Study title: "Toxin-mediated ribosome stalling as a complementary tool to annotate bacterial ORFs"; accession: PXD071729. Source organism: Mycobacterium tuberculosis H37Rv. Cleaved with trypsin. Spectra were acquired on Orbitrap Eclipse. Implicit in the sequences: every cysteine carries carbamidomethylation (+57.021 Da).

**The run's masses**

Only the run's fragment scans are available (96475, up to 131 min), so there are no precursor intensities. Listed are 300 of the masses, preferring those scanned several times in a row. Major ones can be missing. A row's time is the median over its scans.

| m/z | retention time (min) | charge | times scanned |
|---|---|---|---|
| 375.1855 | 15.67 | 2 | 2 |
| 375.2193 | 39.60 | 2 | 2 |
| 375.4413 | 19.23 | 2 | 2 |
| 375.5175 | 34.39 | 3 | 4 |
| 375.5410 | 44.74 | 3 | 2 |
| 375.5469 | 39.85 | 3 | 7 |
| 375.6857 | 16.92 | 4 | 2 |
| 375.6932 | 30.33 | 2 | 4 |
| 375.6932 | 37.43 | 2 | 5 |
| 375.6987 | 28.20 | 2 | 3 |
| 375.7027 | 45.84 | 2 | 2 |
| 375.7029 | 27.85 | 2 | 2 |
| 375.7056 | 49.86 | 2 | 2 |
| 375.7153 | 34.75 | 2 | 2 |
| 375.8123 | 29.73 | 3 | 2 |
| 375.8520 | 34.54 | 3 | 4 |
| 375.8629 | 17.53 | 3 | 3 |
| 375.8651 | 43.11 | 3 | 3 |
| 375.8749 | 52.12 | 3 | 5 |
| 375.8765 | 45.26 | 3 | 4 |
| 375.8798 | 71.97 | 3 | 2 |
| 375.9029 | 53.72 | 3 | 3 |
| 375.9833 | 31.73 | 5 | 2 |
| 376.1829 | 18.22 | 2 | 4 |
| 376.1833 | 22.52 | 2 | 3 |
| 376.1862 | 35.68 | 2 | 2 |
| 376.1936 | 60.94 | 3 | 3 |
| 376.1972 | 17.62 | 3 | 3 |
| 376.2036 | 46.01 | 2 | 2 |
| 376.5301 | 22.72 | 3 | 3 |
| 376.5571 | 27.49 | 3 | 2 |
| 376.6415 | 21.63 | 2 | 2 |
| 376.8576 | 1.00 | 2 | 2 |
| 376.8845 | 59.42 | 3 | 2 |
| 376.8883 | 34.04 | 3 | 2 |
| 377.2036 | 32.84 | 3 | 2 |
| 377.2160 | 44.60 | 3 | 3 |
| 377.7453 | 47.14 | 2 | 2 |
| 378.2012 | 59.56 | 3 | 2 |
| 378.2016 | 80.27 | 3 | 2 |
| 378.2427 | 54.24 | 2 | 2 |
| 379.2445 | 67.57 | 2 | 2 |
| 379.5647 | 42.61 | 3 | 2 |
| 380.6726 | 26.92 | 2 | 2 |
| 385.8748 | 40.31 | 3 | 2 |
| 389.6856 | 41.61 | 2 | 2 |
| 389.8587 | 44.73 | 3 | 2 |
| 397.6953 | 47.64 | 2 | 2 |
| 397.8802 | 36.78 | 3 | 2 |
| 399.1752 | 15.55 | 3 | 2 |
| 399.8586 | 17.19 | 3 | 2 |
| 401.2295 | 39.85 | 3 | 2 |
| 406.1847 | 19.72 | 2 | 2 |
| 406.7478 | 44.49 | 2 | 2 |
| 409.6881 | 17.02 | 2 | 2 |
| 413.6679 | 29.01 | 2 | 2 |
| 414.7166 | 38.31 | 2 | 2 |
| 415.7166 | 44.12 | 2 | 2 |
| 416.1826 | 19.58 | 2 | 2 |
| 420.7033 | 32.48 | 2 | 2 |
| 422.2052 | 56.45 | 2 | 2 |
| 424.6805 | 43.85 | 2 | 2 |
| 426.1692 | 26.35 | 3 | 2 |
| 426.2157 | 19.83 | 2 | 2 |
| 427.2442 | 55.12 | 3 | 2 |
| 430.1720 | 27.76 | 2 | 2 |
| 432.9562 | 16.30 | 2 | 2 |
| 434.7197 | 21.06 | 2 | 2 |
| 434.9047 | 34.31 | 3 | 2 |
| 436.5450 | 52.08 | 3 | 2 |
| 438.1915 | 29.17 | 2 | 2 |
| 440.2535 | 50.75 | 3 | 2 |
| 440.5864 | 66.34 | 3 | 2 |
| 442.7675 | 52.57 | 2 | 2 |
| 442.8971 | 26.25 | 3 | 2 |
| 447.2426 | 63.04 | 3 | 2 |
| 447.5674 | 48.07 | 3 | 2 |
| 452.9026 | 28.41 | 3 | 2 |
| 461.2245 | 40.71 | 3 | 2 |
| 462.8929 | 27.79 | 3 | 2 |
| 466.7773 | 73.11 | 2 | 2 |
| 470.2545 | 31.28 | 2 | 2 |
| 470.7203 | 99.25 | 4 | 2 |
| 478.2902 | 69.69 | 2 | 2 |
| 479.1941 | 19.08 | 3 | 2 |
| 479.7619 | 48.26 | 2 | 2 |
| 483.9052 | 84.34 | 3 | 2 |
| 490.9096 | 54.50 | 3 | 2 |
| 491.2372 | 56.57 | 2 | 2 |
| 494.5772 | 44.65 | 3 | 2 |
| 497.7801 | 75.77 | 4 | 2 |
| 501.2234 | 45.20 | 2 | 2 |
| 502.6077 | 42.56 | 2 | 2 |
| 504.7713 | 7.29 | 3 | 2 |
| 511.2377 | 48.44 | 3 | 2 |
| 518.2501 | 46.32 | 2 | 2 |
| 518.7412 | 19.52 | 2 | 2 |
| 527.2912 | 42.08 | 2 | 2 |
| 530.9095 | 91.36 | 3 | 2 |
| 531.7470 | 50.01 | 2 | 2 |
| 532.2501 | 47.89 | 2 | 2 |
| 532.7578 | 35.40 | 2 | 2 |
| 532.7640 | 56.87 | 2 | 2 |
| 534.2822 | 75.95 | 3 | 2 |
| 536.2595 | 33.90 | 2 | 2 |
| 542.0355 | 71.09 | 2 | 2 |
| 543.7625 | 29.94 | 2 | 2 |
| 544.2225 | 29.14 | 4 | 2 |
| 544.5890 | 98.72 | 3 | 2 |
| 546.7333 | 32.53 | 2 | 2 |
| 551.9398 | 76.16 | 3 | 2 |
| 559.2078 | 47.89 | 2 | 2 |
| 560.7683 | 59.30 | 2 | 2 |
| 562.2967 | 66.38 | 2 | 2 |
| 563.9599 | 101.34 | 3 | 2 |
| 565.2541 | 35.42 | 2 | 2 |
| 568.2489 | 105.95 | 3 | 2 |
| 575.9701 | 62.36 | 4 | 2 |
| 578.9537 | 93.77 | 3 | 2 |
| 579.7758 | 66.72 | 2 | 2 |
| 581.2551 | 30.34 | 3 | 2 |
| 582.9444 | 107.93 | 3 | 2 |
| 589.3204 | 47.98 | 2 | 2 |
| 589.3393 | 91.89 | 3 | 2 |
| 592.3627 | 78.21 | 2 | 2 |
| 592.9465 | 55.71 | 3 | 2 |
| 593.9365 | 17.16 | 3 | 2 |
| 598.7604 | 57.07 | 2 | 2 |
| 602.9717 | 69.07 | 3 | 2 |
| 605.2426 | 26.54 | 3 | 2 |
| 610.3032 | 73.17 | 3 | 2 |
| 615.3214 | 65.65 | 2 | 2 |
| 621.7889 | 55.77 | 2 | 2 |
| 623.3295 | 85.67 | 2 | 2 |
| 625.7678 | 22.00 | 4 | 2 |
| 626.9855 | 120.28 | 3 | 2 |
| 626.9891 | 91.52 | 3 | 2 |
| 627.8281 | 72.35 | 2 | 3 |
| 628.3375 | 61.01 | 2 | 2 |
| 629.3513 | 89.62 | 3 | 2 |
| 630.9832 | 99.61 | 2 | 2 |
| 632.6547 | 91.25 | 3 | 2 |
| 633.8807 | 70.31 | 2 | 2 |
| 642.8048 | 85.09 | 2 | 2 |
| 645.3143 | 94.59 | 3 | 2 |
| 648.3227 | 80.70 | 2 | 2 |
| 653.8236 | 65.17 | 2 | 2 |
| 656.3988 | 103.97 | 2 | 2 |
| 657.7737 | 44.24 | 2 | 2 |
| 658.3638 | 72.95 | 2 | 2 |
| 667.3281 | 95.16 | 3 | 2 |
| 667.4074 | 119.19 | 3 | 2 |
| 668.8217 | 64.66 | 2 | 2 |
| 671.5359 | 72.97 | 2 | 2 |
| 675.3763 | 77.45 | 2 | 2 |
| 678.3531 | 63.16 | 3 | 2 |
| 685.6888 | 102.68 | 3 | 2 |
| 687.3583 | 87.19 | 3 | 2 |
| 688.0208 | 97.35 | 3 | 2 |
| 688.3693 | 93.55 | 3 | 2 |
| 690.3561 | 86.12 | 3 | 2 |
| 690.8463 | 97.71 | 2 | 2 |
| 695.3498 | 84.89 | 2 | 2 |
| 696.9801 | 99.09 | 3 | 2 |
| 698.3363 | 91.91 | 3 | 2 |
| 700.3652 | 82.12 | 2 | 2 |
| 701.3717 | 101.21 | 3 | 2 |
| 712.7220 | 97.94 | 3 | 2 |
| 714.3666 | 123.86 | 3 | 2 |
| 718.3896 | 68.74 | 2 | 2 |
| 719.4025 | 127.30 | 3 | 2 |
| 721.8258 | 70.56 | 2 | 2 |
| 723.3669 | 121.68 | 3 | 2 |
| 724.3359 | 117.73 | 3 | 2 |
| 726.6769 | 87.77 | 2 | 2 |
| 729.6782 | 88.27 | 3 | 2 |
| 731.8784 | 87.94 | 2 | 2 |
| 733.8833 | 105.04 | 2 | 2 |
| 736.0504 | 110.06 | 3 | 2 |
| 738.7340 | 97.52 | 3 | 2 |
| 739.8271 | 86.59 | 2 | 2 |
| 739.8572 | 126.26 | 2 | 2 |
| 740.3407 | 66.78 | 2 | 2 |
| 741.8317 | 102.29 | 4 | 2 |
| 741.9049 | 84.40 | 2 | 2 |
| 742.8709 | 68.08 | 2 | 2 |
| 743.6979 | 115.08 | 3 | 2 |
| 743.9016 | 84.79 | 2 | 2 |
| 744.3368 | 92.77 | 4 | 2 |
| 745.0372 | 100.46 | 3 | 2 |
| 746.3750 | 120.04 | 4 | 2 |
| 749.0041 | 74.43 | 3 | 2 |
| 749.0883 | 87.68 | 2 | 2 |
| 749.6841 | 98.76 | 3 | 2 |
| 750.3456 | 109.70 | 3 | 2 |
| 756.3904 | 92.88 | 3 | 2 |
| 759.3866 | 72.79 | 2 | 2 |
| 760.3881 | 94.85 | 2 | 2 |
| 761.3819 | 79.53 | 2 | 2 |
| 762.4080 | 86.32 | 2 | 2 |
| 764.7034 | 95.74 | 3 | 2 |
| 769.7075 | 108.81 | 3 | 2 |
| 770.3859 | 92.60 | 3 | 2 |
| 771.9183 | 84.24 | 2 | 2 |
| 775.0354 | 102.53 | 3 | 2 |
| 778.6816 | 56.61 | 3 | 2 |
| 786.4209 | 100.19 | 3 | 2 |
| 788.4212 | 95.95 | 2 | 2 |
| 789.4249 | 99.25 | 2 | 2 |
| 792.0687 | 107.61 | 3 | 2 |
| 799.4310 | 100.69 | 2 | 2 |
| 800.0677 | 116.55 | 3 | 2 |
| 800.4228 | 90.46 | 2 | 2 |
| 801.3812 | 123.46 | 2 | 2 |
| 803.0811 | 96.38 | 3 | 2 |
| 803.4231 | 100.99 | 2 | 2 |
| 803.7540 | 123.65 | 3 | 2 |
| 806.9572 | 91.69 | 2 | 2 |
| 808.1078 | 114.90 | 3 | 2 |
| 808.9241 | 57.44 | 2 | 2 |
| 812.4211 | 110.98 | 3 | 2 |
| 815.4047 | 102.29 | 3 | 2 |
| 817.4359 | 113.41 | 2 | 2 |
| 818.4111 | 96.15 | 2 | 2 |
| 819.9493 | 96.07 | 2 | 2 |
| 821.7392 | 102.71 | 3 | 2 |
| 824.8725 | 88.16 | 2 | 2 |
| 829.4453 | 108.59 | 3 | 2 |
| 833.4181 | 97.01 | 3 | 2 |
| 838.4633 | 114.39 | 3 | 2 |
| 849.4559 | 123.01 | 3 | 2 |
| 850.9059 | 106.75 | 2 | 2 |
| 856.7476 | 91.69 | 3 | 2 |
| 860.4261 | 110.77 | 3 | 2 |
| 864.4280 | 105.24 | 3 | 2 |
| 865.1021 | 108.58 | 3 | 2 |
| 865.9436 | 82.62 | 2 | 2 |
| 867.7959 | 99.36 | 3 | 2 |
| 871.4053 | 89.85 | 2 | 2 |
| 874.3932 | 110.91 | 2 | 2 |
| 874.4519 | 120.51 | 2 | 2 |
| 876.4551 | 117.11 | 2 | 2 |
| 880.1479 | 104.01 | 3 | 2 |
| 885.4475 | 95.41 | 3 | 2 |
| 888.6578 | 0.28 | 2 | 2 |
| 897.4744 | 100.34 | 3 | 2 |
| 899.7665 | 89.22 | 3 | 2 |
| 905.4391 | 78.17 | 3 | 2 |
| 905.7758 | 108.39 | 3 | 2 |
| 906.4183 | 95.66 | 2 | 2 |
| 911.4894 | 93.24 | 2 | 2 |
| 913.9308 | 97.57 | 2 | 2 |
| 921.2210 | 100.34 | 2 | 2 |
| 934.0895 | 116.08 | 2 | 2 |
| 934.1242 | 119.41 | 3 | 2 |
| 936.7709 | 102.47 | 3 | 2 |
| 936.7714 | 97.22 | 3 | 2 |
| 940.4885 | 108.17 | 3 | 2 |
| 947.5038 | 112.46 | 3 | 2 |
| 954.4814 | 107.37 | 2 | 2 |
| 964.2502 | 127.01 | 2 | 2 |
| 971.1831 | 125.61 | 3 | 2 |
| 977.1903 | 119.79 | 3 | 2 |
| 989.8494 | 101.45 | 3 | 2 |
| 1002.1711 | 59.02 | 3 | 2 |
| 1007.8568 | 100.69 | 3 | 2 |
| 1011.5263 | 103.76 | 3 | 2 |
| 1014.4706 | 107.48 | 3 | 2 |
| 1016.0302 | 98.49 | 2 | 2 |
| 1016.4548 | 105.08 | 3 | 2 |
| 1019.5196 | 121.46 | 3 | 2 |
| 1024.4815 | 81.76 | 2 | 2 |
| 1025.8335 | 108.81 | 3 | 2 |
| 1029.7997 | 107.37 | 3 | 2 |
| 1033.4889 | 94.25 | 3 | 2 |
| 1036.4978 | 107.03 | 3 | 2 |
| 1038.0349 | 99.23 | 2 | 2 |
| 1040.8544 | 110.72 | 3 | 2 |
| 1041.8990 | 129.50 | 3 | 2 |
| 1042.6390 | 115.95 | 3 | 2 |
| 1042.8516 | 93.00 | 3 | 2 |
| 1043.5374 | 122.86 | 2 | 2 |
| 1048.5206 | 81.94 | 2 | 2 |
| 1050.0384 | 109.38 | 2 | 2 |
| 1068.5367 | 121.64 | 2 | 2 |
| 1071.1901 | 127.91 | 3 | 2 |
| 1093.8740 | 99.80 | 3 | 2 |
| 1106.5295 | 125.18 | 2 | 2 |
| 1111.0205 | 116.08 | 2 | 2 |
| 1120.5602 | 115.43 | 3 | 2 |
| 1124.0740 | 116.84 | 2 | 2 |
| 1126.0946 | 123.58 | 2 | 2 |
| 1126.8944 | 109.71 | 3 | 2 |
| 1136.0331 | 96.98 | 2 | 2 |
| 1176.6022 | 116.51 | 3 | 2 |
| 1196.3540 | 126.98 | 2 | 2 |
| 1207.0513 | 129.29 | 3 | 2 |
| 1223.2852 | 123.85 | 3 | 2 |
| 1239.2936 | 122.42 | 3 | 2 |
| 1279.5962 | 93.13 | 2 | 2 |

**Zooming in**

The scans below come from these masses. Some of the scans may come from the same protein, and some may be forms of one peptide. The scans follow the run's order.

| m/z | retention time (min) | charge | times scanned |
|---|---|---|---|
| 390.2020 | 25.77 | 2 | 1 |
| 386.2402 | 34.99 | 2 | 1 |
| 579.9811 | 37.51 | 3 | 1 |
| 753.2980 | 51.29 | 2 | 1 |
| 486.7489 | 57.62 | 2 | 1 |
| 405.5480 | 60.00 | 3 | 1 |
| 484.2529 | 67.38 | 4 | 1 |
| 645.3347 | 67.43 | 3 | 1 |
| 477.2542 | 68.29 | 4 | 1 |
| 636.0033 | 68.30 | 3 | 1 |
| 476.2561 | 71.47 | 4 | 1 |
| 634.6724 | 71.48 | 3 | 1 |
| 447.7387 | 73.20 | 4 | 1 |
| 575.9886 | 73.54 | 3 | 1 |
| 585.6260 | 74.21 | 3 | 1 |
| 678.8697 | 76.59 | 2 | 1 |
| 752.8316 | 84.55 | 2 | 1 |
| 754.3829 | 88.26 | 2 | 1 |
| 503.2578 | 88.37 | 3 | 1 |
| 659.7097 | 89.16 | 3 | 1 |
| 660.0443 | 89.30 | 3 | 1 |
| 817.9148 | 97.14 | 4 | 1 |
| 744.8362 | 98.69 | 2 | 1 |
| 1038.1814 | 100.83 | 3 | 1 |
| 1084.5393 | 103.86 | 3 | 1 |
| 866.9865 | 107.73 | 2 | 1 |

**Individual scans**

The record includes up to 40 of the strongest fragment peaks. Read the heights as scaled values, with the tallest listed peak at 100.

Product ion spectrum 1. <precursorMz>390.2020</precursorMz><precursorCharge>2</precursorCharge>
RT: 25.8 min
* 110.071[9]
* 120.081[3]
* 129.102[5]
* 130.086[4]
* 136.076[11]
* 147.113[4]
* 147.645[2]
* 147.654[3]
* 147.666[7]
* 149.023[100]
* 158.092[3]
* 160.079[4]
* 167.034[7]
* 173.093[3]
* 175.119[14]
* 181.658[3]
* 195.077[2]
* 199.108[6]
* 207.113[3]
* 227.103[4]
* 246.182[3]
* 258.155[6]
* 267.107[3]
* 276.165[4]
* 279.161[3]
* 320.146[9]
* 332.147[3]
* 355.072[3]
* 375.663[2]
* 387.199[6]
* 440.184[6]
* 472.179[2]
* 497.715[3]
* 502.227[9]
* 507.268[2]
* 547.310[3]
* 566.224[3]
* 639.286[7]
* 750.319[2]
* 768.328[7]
Assignments:
  147.113 y1 +K
  246.182 y2 +V
  547.310 y5 +ATE
  129.102 y1-H2O
  130.086 y1-NH3
Top hit: MTATEVK, probability 90%

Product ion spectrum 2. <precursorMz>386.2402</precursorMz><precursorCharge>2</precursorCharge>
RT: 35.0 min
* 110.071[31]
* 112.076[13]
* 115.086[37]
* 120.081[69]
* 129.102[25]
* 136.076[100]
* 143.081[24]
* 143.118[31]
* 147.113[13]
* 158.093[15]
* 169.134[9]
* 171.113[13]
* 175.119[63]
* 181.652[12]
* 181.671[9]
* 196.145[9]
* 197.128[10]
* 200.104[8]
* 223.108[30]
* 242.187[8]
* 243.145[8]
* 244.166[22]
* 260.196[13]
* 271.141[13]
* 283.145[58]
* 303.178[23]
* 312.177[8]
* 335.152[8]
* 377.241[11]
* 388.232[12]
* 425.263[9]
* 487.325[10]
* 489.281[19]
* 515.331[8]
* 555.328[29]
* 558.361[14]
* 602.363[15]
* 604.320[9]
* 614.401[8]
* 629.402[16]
Assignments:
  147.113 y1 +K
  260.196 y2 +L
  487.325 y5 +GAV
  244.166 y5++
  558.361 y6 +A
  629.402 y7 +A
  143.081 b2 +AA
  129.102 y1-H2O
  242.187 y2-H2O
  115.086 a2
Top hit: AAAAGAVLK, probability 99%

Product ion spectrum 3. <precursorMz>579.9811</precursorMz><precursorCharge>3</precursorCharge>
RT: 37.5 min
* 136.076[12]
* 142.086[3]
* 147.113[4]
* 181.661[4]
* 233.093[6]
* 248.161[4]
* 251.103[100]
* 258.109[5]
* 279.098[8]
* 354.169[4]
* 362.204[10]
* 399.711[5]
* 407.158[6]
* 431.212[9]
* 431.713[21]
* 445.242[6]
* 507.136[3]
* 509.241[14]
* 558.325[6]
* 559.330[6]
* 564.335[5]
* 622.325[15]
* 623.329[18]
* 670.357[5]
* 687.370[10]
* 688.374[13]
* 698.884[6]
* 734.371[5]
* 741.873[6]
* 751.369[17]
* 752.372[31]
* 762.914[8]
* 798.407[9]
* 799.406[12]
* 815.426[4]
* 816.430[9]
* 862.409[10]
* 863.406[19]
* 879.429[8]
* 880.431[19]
Assignments:
  564.335 y10++
  698.884 y13++ +GPD
  762.914 y15++ +GA
Top hit: GGVGAGPDVRPVHGVHAR, probability 60%
Further peaks fit a co-eluting peptide: DYQELM[+15.9949]NTK [z=2] - y1 147.113, y2 248.161, b2 279.098, y3 362.204, b3 407.158, y4 509.241, y5 622.325, y6 751.369, y7 879.429

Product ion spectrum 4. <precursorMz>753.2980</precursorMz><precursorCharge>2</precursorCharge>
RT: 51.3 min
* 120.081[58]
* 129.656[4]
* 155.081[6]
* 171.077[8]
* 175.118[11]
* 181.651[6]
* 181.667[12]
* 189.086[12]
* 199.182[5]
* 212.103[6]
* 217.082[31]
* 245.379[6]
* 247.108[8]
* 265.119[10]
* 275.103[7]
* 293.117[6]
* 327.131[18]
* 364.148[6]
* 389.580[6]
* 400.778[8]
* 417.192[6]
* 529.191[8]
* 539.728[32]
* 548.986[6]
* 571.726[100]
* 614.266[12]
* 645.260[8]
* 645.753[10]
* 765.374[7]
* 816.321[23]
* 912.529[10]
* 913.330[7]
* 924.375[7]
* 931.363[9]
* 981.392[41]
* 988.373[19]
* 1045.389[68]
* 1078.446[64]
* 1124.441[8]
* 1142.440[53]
Assignments:
  175.118 y1 +R
  614.266 y4 +EM[+15.9949]Y
  816.321 y6 +SD
  931.363 y7 +D
  988.373 y8 +G
  1045.389 y9 +G
  1142.440 y10 +P
  571.726 y10++
  645.260 y11++ +F
  217.082 b2 +TD
  364.148 b3 +F
  913.330 y7-H2O
  924.375 y8-CH4SO
  981.392 y9-CH4SO
  1078.446 y10-CH4SO
  1124.441 y10-H2O
  539.728 y10-CH4SO++
  189.086 a2
  155.081 internal PG
  212.103 internal PGG
  327.131 internal PGGD
  529.191 internal PGGDSD
  120.081 Imm-F
Top hit: TDFPGGDSDEM[+15.9949]YR, probability 99%

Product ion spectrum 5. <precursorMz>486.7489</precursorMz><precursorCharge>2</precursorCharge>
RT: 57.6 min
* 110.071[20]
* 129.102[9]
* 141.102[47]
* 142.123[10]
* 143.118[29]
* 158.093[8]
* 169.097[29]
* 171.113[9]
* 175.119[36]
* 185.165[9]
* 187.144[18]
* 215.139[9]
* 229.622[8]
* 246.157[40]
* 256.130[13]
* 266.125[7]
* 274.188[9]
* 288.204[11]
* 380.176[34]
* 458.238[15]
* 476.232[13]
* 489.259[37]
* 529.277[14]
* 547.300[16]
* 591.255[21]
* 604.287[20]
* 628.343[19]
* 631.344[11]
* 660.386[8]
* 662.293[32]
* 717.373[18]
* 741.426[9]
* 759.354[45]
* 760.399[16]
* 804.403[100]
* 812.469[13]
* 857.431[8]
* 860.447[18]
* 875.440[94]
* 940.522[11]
Assignments:
  175.119 y1 +R
  489.259 y3 +QW
  604.287 y4 +D
  717.373 y5 +L
  804.403 y6 +S
  875.440 y7 +A
  169.097 b2 +PA
  256.130 b3 +S
  158.093 y1-NH3
  857.431 y7-H2O
  141.102 a2
Top hit: PASLDQWR, probability 99%

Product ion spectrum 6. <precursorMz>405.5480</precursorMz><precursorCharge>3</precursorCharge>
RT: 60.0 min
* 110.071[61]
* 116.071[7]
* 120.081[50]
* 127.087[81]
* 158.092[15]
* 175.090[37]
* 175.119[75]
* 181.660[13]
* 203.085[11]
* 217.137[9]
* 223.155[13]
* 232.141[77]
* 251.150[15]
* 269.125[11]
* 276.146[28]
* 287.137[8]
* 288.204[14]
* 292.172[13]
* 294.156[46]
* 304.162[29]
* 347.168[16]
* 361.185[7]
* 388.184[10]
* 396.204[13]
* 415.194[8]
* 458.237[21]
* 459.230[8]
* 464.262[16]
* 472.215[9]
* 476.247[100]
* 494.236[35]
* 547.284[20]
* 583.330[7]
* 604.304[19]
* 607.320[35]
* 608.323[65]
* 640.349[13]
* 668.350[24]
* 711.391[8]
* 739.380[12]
Assignments:
  175.119 y1 +R
  304.162 y2 +E
  476.247 y4 +AT
  547.284 y5 +A
  604.304 y6 +G
  294.156 b3 +GVH
  464.262 b5 +LG
  668.350 b7 +FG
  158.092 y1-NH3
  287.137 y2-NH3
  388.184 y3-NH3
  458.237 y4-H2O
  276.146 b3-H2O
  223.155 internal HL-CO
  251.150 internal HL
  110.071 Imm-H
  120.081 Imm-F
Top hit: GVHLGFGAATER, probability 99%

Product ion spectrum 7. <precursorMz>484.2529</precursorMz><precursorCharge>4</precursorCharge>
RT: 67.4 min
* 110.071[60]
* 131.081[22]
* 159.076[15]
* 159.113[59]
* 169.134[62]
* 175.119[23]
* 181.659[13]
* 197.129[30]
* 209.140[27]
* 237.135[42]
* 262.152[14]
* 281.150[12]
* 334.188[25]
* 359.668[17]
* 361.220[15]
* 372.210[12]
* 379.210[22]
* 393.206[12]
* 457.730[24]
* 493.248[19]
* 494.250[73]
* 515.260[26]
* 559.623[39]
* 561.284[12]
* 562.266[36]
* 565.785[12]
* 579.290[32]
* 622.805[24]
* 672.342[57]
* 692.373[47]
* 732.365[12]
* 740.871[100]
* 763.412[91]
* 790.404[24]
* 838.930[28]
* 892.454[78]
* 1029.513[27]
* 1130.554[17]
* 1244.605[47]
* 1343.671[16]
Assignments:
  175.119 y1 +R
  262.152 y2 +S
  361.220 y3 +V
  579.290 y4 +W[+31.9898]
  692.373 y5 +L
  763.412 y6 +A
  892.454 y7 +E
  1029.513 y8 +H
  515.260 y8++
  1130.554 y9 +T
  565.785 y9++
  1244.605 y10 +N
  622.805 y10++
  1343.671 y11 +V
  672.342 y11++
  740.871 y12++ +H
  494.250 y12+++
  790.404 y13++ +V
  838.930 y14++ +P
  559.623 y14+++
  159.076 b2 +AS
  561.284 y4-H2O
  562.266 y4-NH3
  131.081 a2
  169.134 internal VP-CO
  197.129 internal VP
  209.140 internal VH-CO
  237.135 internal VH
  334.188 internal PVH
  110.071 Imm-H
Top hit: ASVPVHVNTHEALW[+31.9898]VSR, probability 90%

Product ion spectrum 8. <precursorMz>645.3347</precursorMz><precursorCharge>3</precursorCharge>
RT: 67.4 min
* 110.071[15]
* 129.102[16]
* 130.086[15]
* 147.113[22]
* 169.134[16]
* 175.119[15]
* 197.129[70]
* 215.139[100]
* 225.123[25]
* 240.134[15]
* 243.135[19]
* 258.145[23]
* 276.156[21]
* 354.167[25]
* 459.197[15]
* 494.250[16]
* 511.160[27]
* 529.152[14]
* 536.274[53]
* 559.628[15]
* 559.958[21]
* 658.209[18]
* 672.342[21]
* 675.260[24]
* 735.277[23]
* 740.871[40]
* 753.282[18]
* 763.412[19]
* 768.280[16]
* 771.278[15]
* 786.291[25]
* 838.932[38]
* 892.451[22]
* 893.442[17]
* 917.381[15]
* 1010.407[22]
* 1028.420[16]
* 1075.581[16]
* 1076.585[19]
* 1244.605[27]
Assignments:
  175.119 y1 +R
  763.412 y6
  892.451 y7 +E
  1244.605 y10 +NTH
  672.342 y11++ +V
  740.871 y12++ +H
  838.932 y14++ +PV
  258.145 b3 +ASV
  240.134 b3-H2O
  110.071 Imm-H
Top hit: ASVPVHVNTHEALW[+31.9898]VSR, probability 35%

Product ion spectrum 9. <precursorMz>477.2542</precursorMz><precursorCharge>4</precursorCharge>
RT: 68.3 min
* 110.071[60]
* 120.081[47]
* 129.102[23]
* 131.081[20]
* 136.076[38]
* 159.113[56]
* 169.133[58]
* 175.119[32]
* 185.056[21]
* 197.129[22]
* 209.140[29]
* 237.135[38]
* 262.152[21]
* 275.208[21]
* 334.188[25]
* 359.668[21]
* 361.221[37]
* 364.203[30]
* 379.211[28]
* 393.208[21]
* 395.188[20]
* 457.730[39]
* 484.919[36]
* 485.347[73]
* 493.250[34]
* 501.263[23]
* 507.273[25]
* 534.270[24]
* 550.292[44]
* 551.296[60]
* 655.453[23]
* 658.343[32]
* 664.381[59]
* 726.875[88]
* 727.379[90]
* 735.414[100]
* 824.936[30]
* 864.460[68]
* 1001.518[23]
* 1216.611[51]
Compared with scan 7, this peptide measures about 27.99 Da lighter. Shared peaks include scan 7's y1, y2 and y3. Shifted by that mass: scan 7's y4 to 551.296, y5 to 664.381, y6 to 735.414, y7 to 864.460, y8 to 1001.518.
Assignments:
  175.119 y1 +R
  262.152 y2 +S
  361.221 y3 +V
  551.296 y4 +W[+3.9949]
  664.381 y5 +L
  735.414 y6 +A
  864.460 y7 +E
  1001.518 y8 +H
  501.263 y8++
  1216.611 y10 +NT
  658.343 y11++ +V
  726.875 y12++ +H
  484.919 y12+++
  824.936 y14++ +PV
  550.292 y14+++
  534.270 y4-NH3
  131.081 a2
  169.133 internal VP-CO
  197.129 internal VP
  209.140 internal VH-CO
  237.135 internal VH
  334.188 internal PVH
  110.071 Imm-H
  727.379 y12++ iso1
Top hit: ASVPVHVNTHEALW[+3.9949]VSR, probability 90%

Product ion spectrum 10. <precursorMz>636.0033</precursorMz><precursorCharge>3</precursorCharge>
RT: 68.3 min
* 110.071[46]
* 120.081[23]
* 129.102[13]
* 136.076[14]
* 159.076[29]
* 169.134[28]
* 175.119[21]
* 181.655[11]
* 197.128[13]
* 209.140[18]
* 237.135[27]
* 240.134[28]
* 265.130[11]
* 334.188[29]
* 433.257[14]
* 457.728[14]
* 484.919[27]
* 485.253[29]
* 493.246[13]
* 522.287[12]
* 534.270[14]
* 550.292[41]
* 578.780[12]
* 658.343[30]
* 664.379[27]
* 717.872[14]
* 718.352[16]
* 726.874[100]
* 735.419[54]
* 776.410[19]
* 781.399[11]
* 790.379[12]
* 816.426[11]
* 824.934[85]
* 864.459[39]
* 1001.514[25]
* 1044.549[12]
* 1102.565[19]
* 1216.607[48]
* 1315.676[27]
The same neutral mass as scan 9, at another charge and at about the same time. The peaks in common include that scan's y6, y7, y8, y10, y11++, y12++, y14++ and y14+++.
Assignments:
  175.119 y1 +R
  664.379 y5
  735.419 y6 +A
  864.459 y7 +E
  1001.514 y8 +H
  1102.565 y9 +T
  1216.607 y10 +N
  1315.676 y11 +V
  658.343 y11++
  726.874 y12++ +H
  776.410 y13++ +V
  824.934 y14++ +P
  550.292 y14+++
  159.076 b2 +AS
  534.270 y4-NH3
  717.872 y12-H2O++
  718.352 y12-NH3++
  816.426 y14-NH3++
  240.134 b3-H2O
  169.134 internal VP-CO
  197.128 internal VP
  209.140 internal VH-CO
  237.135 internal VH
  334.188 internal PVH
  433.257 internal VPVH
  110.071 Imm-H
Top hit: ASVPVHVNTHEALW[+3.9949]VSR, probability 85%

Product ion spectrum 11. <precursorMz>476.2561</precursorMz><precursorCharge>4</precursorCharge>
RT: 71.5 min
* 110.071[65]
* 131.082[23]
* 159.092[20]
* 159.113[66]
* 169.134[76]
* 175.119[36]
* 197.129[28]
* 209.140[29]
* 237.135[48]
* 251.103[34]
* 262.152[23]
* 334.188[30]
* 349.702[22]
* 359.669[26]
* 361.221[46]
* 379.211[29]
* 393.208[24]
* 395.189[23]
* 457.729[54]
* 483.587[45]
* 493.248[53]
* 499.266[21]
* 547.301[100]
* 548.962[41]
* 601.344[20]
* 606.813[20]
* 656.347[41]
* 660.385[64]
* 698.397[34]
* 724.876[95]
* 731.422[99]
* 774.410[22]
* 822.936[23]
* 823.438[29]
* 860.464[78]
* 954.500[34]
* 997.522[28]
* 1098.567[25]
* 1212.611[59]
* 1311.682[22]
Relative to scan 9, the neutral mass is about 3.99 Da lighter. Recurring here: scan 9's y1, y2 and y3. Shifted by that mass: that scan's y4 to 547.301, y5 to 660.385, y6 to 731.422, y7 to 860.464, y8 to 997.522.
Assignments:
  175.119 y1 +R
  262.152 y2 +S
  361.221 y3 +V
  547.301 y4 +W
  660.385 y5 +L
  731.422 y6 +A
  860.464 y7 +E
  997.522 y8 +H
  499.266 y8++
  1098.567 y9 +T
  1212.611 y10 +N
  606.813 y10++
  1311.682 y11 +V
  656.347 y11++
  724.876 y12++ +H
  483.587 y12+++
  774.410 y13++ +V
  822.936 y14++ +P
  548.962 y14+++
  131.082 a2
  169.134 internal VP-CO
  197.129 internal VP
  209.140 internal VH-CO
  237.135 internal VH
  334.188 internal PVH
  110.071 Imm-H
  159.092 Imm-W
  823.438 y14++ iso1
Top hit: ASVPVHVNTHEALWVSR, probability 99%

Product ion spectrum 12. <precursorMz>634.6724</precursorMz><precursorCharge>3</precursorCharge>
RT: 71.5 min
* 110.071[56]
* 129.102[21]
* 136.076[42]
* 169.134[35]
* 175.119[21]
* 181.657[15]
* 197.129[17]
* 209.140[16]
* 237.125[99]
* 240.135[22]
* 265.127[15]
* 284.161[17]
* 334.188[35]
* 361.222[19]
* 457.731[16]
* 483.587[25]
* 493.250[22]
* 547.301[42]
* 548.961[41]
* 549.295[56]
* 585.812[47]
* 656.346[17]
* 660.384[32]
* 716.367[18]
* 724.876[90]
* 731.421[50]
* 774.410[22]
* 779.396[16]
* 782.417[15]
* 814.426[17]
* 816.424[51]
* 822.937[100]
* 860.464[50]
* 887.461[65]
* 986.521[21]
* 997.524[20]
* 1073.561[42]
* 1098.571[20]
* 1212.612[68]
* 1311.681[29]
The same neutral mass as scan 11, in a different charge state and at about the same time. The peaks in common include that scan's y9, y10, y11, y11++, y12++, y13++, y14++ and y14+++.
Assignments:
  175.119 y1 +R
  361.222 y3 +VS
  547.301 y4 +W
  660.384 y5 +L
  731.421 y6 +A
  860.464 y7 +E
  997.524 y8 +H
  1098.571 y9 +T
  1212.612 y10 +N
  1311.681 y11 +V
  656.346 y11++
  724.876 y12++ +H
  774.410 y13++ +V
  822.937 y14++ +P
  548.961 y14+++
  716.367 y12-NH3++
  814.426 y14-NH3++
  240.135 b3-H2O
  334.188 internal PVH
  110.071 Imm-H
  549.295 y14+++ iso1
Top hit: ASVPVHVNTHEALWVSR, probability 99%
Further peaks fit a co-eluting peptide: VPSVAGLDVDAAR [z=2] - b2 197.129, b3 284.161, y8 816.424, y9 887.461, y11 1073.561

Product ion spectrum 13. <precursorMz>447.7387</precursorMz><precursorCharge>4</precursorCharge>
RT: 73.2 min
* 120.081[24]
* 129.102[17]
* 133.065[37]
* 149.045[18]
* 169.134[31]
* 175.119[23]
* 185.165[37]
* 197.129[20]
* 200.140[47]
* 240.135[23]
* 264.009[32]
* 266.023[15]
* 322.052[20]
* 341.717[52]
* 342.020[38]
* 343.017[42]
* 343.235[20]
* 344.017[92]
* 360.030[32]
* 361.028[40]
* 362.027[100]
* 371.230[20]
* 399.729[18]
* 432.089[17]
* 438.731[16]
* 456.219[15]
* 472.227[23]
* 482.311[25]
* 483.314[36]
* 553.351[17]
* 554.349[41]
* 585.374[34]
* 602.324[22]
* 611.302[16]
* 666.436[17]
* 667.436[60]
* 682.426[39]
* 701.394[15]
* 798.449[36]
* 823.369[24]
Assignments:
  456.219 y4
  823.369 y7 +THE
  611.302 y11++
  371.230 b4
  129.102 y1-H2O
  240.135 b3-H2O
  343.235 a4
Top hit: VTGIPVGDLITHEHGDK, probability 90%

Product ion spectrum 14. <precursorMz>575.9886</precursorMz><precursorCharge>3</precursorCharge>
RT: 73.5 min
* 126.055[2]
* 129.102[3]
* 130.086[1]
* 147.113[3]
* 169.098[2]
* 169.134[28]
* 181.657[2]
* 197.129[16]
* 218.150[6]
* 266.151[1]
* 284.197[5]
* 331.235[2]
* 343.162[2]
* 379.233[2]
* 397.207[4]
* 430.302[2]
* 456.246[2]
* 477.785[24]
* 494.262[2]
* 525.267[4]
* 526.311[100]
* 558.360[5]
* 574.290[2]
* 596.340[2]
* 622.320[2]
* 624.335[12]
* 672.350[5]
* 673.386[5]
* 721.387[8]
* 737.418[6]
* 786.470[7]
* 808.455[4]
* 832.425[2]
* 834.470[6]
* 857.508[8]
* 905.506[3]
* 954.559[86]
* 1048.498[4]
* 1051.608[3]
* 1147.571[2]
Assignments:
  832.425 y7
  1048.498 y9 +TD
  1147.571 y10 +V
  574.290 y10++
  672.350 y12++ +PV
  284.197 b3 +GLL
Top hit: GLLVPVVTDAQDKNTR, probability 90%
Further peaks fit a co-eluting peptide: VPPALDQVIAK [z=2] - y1 147.113, b2 197.129, y2 218.150, y3 331.235, y4 430.302, y5 558.360, y6 673.386, b7 721.387, y7 786.470, y8 857.508, y9 954.559, y10 1051.608

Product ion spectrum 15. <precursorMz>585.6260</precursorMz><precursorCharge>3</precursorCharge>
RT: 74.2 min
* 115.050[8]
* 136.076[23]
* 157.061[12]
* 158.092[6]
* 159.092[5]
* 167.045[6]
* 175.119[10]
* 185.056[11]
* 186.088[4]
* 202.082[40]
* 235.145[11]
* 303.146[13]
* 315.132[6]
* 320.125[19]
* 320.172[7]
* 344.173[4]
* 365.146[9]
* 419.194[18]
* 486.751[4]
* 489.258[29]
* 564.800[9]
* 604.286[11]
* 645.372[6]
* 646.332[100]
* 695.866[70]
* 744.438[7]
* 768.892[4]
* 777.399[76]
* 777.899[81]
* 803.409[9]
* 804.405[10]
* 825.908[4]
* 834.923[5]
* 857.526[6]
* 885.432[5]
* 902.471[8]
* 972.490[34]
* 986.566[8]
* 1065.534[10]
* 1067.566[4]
Against scan 5, this peptide measures about 782.37 Da heavier. Shared peaks include that scan's y1, y3, y4 and y6.
Assignments:
  175.119 y1 +R
  489.258 y3 +QW
  604.286 y4 +D
  804.405 y6 +SL
  972.490 y8 +PA
  486.751 y8++
  564.800 y9++ +R
  646.332 y10++ +Y
  695.866 y11++ +V
  777.399 y12++ +Y
  202.082 b2 +SN
  365.146 b3 +Y
  158.092 y1-NH3
  344.173 y2-NH3
  768.892 y12-NH3++
  825.908 y13-NH3++
  185.056 b2-NH3
  320.172 internal YR
  136.076 Imm-Y
  159.092 Imm-W
  777.899 y12++ iso1
Top hit: SNYVYRPASLDQWR, probability 99%
Further peaks fit a co-eluting peptide: NAELVHIFTK [z=2] - b2 186.088, b3 315.132, y5 645.372, y6 744.438, y7 857.526, y8 986.566

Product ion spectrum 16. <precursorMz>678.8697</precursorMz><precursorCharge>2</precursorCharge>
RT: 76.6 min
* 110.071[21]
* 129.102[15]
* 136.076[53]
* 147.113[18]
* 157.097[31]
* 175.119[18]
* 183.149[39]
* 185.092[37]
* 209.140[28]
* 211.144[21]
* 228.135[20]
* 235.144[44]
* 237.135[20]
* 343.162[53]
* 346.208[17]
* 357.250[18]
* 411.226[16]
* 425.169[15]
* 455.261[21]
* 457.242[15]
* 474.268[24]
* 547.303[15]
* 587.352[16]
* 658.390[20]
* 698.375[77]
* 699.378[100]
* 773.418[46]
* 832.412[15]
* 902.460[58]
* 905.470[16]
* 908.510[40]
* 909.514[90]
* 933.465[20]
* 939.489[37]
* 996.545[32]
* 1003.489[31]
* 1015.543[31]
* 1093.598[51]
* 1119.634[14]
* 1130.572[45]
Assignments: no assignments
Top hit: unknown
Several fragments fit a peptide of similar m/z: LNDLEDALQQAK [z=2] - y1 147.113, b2 228.135, b3 343.162, y3 346.208, y4 474.268, y5 587.352, y6 658.390, y7 773.418, y8 902.460, y9 1015.543, y10 1130.572

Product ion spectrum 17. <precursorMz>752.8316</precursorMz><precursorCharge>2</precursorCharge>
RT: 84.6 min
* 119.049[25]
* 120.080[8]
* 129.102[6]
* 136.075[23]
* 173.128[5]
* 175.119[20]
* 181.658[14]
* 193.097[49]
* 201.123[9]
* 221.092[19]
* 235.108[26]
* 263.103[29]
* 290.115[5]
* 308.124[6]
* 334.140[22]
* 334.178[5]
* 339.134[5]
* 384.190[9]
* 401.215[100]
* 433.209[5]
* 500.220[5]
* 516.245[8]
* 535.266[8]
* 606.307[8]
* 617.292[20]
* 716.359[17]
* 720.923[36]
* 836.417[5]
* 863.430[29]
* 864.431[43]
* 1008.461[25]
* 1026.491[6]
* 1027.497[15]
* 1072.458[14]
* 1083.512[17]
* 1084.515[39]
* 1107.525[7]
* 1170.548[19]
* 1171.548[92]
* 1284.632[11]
Assignments:
  175.119 y1 +R
  535.266 y4 +TQM
  606.307 y5 +A
  1072.458 y9
  263.103 b2 +DF
  334.140 b3 +A
  433.209 b4 +V
  1008.461 y9-CH4SO
  1107.525 y10-CH4SO
  235.108 a2
  120.080 Imm-F
Top hit: DFAVGDM[+15.9949]FATQMR, probability 99%
Further peaks fit a co-eluting peptide: GYISGYFVTDPER [z=2] - b2 221.092, b3 334.178, y3 401.215, y4 516.245, y5 617.292, y6 716.359, y7 863.430, y8 1026.491, y9 1083.512, y10 1170.548

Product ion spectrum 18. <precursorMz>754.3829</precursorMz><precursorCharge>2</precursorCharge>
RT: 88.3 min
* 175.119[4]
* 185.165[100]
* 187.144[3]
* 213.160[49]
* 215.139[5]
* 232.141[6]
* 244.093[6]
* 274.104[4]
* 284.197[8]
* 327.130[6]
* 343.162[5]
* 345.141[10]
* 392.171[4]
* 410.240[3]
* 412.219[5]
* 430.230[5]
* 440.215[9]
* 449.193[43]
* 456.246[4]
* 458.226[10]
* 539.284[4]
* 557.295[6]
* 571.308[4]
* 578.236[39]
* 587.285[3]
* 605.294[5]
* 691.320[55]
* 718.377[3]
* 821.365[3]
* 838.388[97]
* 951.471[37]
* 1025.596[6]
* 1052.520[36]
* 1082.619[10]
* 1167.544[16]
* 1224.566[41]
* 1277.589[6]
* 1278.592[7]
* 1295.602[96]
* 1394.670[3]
Assignments:
  175.119 y1 +R
  232.141 y2 +G
  392.171 y3 +C
  449.193 y4 +G
  578.236 y5 +E
  691.320 y6 +L
  838.388 y7 +F
  951.471 y8 +L
  1052.520 y9 +T
  1167.544 y10 +D
  1224.566 y11 +G
  1295.602 y12 +A
  1394.670 y13 +V
  213.160 b2 +LV
  284.197 b3 +A
  456.246 b5 +GD
  557.295 b6 +T
  821.365 y7-NH3
  1277.589 y12-H2O
  539.284 b6-H2O
  185.165 a2
  187.144 internal TL-CO
  215.139 internal TL
  244.093 internal AGD
  274.104 internal GDT
  343.162 internal VAGD
  345.141 internal AGDT
  1278.592 y12-H2O iso1
Top hit: LVAGDTLFLEGCGR, probability 99%

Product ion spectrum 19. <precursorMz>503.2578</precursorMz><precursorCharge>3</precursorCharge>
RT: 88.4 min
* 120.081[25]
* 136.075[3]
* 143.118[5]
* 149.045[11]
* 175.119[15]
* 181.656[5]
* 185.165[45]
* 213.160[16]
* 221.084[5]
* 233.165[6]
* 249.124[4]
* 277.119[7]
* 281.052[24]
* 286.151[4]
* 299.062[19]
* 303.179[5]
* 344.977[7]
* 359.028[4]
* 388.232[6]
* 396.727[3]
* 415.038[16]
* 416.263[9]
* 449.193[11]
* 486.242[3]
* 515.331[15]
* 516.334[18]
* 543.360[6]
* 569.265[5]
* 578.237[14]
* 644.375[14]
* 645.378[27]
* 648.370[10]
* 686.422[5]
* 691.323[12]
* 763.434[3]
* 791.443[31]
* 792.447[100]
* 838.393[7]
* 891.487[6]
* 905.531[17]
The same neutral mass as scan 18, at another charge and at about the same time. Shared peaks include scan 18's b2, y1, y4, y5, y6 and y7.
Assignments:
  175.119 y1 +R
  449.193 y4 +GCG
  578.237 y5 +E
  691.323 y6 +L
  838.393 y7 +F
  213.160 b2 +LV
  185.165 a2
  120.081 Imm-F
Top hit: LVAGDTLFLEGCGR, probability 90%
Further peaks fit a co-eluting peptide: VLFEVLQR [z=2] - y2 303.179, y3 416.263, y4 515.331, y5 644.375, y6 791.443

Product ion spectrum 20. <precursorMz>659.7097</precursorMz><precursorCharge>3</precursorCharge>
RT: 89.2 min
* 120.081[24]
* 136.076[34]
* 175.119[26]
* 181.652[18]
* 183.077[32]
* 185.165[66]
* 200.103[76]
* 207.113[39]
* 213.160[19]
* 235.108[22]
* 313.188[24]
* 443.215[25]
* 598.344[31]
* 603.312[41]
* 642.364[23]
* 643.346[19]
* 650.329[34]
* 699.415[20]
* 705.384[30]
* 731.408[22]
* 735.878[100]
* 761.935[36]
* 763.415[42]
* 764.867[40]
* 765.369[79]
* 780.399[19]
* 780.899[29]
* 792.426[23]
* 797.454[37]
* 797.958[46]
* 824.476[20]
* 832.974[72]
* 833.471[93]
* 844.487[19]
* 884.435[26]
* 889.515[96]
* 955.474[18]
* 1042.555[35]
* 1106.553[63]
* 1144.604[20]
Assignments:
  175.119 y1 +R
  603.312 y5
  731.408 y6 +K
  844.487 y7 +L
  598.344 y10++ +HTL
  761.935 y13++ +LVD
  797.454 y14++ +A
  832.974 y15++ +A
  889.515 y16++ +L
  200.103 b2 +AQ
  313.188 b3 +L
  183.077 b2-NH3
  797.958 y14++ iso1
  833.471 y15++ iso1
Top hit: AQLAALVDHTLLKPETTR, probability 99%

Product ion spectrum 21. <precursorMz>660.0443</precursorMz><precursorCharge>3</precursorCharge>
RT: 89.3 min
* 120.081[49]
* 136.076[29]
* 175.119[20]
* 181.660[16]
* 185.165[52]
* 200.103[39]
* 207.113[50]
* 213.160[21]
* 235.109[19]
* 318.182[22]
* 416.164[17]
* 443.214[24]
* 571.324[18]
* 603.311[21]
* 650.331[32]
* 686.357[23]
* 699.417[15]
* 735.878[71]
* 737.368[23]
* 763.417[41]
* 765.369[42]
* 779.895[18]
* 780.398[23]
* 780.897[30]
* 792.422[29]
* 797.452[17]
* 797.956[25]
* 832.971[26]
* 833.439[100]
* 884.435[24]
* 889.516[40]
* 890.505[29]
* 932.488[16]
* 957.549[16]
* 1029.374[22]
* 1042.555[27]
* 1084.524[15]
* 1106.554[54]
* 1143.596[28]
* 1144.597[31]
Assignments:
  175.119 y1 +R
  603.311 y5
  797.452 y14++
  832.971 y15++ +A
  889.516 y16++ +L
  200.103 b2 +AQ
  797.956 y14++ iso1
Top hit: AQLAALVDHTLLKPETTR via the M+1 peak, probability 85%

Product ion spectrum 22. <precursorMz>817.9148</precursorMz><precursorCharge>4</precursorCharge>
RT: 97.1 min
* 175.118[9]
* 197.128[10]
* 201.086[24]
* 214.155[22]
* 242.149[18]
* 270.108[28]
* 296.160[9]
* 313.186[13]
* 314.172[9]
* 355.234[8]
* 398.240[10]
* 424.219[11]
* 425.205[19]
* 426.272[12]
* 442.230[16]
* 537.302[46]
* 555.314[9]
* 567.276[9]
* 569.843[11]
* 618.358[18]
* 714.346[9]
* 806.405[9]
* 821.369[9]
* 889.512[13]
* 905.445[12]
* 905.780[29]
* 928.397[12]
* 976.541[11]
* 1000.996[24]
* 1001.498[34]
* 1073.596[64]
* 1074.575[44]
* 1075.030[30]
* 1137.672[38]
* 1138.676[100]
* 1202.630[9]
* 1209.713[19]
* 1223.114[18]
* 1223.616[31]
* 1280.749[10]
Assignments:
  175.118 y1 +R
  618.358 y5
  889.512 y8 +ASL
  976.541 y9 +S
  1073.596 y10 +P
  537.302 y10++
  1202.630 y11 +E
  1000.996 y18++
  1223.114 y22++
  905.445 y25+++ +PGD
  242.149 b2 +QL
  313.186 b3 +A
  442.230 b4 +E
  555.314 b5 +L
  296.160 b3-NH3
  424.219 b4-H2O
  425.205 b4-NH3
  806.405 b8-H2O
  214.155 a2
  201.086 internal AE
  270.108 internal PGD
  314.172 internal LAE
  567.276 internal PGDPTV
  905.780 y25+++ iso1
  1001.498 y18++ iso1
  1223.616 y22++ iso1
Top hit: QLAELPGDPTVFPGHWYSAEPSASLSEVKR, probability 90%

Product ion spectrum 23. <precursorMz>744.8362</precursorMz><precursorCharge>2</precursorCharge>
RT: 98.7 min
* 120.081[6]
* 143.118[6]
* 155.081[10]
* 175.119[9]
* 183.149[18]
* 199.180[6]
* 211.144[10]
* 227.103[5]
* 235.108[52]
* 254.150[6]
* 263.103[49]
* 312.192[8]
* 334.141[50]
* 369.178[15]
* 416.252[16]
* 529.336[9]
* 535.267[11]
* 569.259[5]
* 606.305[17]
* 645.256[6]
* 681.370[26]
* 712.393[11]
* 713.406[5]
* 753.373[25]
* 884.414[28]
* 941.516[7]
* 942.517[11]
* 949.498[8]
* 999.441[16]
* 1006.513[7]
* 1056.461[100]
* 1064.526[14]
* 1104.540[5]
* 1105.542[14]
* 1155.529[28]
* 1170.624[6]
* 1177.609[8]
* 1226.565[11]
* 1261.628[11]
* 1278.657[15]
Against scan 17, the neutral mass is about 15.99 Da lighter. Shared peaks include scan 17's b2, b3, y1, y4 and y5. Moved by the same mass: that scan's y9 to 1056.461.
Assignments:
  175.119 y1 +R
  535.267 y4 +TQM
  606.305 y5 +A
  753.373 y6 +F
  884.414 y7 +M
  999.441 y8 +D
  1056.461 y9 +G
  1155.529 y10 +V
  1226.565 y11 +A
  263.103 b2 +DF
  334.141 b3 +A
  569.259 y10-H2O++
  235.108 a2
  120.081 Imm-F
Top hit: DFAVGDMFATQMR, probability 99%

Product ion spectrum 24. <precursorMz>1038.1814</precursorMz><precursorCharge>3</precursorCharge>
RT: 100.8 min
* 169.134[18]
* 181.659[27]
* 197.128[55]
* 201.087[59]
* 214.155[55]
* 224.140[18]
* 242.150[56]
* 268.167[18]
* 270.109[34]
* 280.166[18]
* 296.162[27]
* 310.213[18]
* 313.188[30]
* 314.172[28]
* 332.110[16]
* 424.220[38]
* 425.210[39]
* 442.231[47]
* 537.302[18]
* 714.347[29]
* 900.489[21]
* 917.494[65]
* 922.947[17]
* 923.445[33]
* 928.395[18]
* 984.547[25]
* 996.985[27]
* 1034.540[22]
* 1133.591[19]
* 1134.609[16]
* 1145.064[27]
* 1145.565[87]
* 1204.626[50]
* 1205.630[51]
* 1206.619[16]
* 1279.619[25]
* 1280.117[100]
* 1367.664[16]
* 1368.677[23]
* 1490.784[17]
Relative to scan 22, the neutral mass is about 156.11 Da lighter. Shared peaks include that scan's b2, b3 and b4. Shifted by that mass, divided by the ion's charge: that scan's y10 to 917.494 (y9 here), y18++ to 922.947 (y17++ here), y22++ to 1145.064 (y21++ here).
Assignments:
  917.494 y9
  1367.664 y13
  922.947 y17++
  1145.064 y21++
  1279.619 y24++ +PGD
  242.150 b2 +QL
  313.188 b3 +A
  442.231 b4 +E
  224.140 b2-H2O
  296.162 b3-NH3
  424.220 b4-H2O
  537.302 b5-H2O
  214.155 a2
  268.167 internal LPG
  270.109 internal PGD
  314.172 internal LAE
  923.445 y17++ iso1
  1368.677 y13 iso1
Top hit: QLAELPGDPTVFPGHWYSAEPSASLSEVK, probability 90%

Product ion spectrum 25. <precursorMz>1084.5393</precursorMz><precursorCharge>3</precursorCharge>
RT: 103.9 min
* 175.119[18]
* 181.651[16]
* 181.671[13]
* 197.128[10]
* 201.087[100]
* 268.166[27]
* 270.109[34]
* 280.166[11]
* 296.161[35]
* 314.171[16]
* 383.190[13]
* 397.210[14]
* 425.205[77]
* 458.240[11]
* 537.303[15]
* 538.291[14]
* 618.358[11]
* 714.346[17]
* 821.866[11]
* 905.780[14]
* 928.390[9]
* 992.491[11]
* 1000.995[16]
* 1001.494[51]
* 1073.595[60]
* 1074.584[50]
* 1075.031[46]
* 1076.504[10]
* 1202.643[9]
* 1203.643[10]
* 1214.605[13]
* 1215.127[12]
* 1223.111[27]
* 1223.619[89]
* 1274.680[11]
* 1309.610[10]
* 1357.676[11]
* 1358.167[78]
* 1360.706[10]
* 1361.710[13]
Relative to scan 22, the neutral mass is about 17.03 Da lighter. Shared peaks include scan 22's y1, y5, y10, y10++, y11, y18++ and y22++. Shifted by that mass: scan 22's b3 to 296.161, b4 to 425.205, b5 to 538.291.
Assignments:
  175.119 y1 +R
  618.358 y5
  1073.595 y10
  537.303 y10++
  1202.643 y11 +E
  1360.706 y13 +SA
  1000.995 y18++
  1223.111 y22++
  1357.676 y25++ +PGD
  296.161 b3 +[-17.0265]-QLA
  425.205 b4 +E
  538.291 b5 +L
  992.491 y18-NH3++
  1214.605 y22-NH3++
  197.128 a2
  268.166 a3
  397.210 a4
  270.109 internal PGD
  314.171 internal LAE
  383.190 internal LPGD
  1203.643 y11 iso1
  1361.710 y13 iso1
Top hit: [-17.0265]-QLAELPGDPTVFPGHWYSAEPSASLSEVKR, probability 90%

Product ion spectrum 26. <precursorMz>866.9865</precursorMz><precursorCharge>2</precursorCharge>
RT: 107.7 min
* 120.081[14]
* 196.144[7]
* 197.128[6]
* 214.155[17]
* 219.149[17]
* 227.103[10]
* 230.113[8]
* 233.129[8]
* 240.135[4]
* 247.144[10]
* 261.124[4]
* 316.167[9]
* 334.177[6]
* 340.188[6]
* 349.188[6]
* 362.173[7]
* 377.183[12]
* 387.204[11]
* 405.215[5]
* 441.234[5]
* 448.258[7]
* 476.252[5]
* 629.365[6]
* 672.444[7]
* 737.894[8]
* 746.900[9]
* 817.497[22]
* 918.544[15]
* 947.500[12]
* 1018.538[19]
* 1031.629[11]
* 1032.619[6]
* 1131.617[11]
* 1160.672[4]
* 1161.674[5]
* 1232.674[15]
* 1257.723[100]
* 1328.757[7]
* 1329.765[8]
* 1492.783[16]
Assignments:
  817.497 y7
  918.544 y8 +T
  1031.629 y9 +I
  1160.672 y10 +E
  1257.723 y11 +P
  629.365 y11++
  1328.757 y12 +A
  247.144 b2 +FV
  334.177 b3 +S
  405.215 b4 +A
  476.252 b5 +A
  316.167 b3-H2O
  387.204 b4-H2O
  219.149 a2
  448.258 a5
  227.103 internal PE
  230.113 internal SAA
  240.135 internal AAP
  340.188 internal PEI
  441.234 internal PEIT
  120.081 Imm-F
  1161.674 y10 iso1
  1329.765 y12 iso1
Top hit: FVSAAPEITPFALTLR, probability 99%
Further peaks fit a co-eluting peptide: QIPYTLACDLLLTGR [z=2] - y6 672.444, y8 947.500, y9 1018.538, y10 1131.617, y11 1232.674, y13 1492.783

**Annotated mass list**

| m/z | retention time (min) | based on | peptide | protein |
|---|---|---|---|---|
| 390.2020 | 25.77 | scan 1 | MTATEVK | Antitoxin (A0A2I7WAP2) |
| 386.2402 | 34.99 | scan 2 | AAAAGAVLK | deoC |
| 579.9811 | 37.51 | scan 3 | GGVGAGPDVRPVHGVHAR (uncertain) | bkdC, if the peptide is right |
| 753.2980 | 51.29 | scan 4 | TDFPGGDSDEM[+15.9949]YR | Possible glyoxalase II (Hydroxyacylglutathione hydrolase) (GLX II) (I6Y4A5) |
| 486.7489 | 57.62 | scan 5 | PASLDQWR | Possible glyoxalase II (Hydroxyacylglutathione hydrolase) (GLX II) (I6Y4A5) |
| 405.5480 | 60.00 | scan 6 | GVHLGFGAATER | bkdC |
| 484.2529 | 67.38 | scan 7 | ASVPVHVNTHEALW[+31.9898]VSR | Possible glyoxalase II (Hydroxyacylglutathione hydrolase) (GLX II) (I6Y4A5) |
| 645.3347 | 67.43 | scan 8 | ASVPVHVNTHEALW[+31.9898]VSR (only a guess) | Possible glyoxalase II (Hydroxyacylglutathione hydrolase) (GLX II) (I6Y4A5), if the peptide is right |
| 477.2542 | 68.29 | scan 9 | ASVPVHVNTHEALW[+3.9949]VSR | Possible glyoxalase II (Hydroxyacylglutathione hydrolase) (GLX II) (I6Y4A5) |
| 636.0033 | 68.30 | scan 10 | ASVPVHVNTHEALW[+3.9949]VSR | Possible glyoxalase II (Hydroxyacylglutathione hydrolase) (GLX II) (I6Y4A5) |
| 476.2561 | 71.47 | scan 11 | ASVPVHVNTHEALWVSR | Possible glyoxalase II (Hydroxyacylglutathione hydrolase) (GLX II) (I6Y4A5) |
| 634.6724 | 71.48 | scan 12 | ASVPVHVNTHEALWVSR | Possible glyoxalase II (Hydroxyacylglutathione hydrolase) (GLX II) (I6Y4A5) |
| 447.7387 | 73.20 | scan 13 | VTGIPVGDLITHEHGDK | Possible glyoxalase II (Hydroxyacylglutathione hydrolase) (GLX II) (I6Y4A5) |
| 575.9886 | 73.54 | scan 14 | GLLVPVVTDAQDKNTR | bkdC |
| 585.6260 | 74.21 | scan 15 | SNYVYRPASLDQWR | Possible glyoxalase II (Hydroxyacylglutathione hydrolase) (GLX II) (I6Y4A5) |
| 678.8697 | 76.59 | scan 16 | unassigned | - |
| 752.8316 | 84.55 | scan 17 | DFAVGDM[+15.9949]FATQMR | Possible glyoxalase II (Hydroxyacylglutathione hydrolase) (GLX II) (I6Y4A5) |
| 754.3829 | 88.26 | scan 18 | LVAGDTLFLEGCGR | Possible glyoxalase II (Hydroxyacylglutathione hydrolase) (GLX II) (I6Y4A5) |
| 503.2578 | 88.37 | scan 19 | LVAGDTLFLEGCGR | Possible glyoxalase II (Hydroxyacylglutathione hydrolase) (GLX II) (I6Y4A5) |
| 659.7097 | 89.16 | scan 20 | AQLAALVDHTLLKPETTR | deoC |
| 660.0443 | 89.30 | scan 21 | AQLAALVDHTLLKPETTR via the M+1 peak | deoC |
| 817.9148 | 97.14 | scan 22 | QLAELPGDPTVFPGHWYSAEPSASLSEVKR | Possible glyoxalase II (Hydroxyacylglutathione hydrolase) (GLX II) (I6Y4A5) |
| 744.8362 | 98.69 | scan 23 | DFAVGDMFATQMR | Possible glyoxalase II (Hydroxyacylglutathione hydrolase) (GLX II) (I6Y4A5) |
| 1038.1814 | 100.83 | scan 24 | QLAELPGDPTVFPGHWYSAEPSASLSEVK | Possible glyoxalase II (Hydroxyacylglutathione hydrolase) (GLX II) (I6Y4A5) |
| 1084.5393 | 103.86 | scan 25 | [-17.0265]-QLAELPGDPTVFPGHWYSAEPSASLSEVKR | Possible glyoxalase II (Hydroxyacylglutathione hydrolase) (GLX II) (I6Y4A5) |
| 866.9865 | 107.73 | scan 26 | FVSAAPEITPFALTLR | bkdC |

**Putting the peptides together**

- Scans 2, 20 and 21: 2 peptides of Deoxyribose-phosphate aldolase (deoC, P9WP03). These scans cover residues 8-25 and 118-126 of its 224 residues.
- Scans 4, 5, 7, 9, 10, 11, 12, 13, 15, 17, 18, 19, 22, 23, 24 and 25: 9 peptides of Possible glyoxalase II (Hydroxyacylglutathione hydrolase) (GLX II) (Rv0634c, I6Y4A5). These scans cover residues 16-28, 97-130, 159-185 and 189-232 of its 237 residues. Scan 8 may belong here too.
- Scans 6, 14 and 26: 3 peptides of Dihydrolipoyllysine-residue acyltransferase component of branched-chain alpha-ketoacid dehydrogenase complex (bkdC, O06159). These scans cover residues 209-224 and 254-281 of its 393 residues. Scan 3 may belong here too.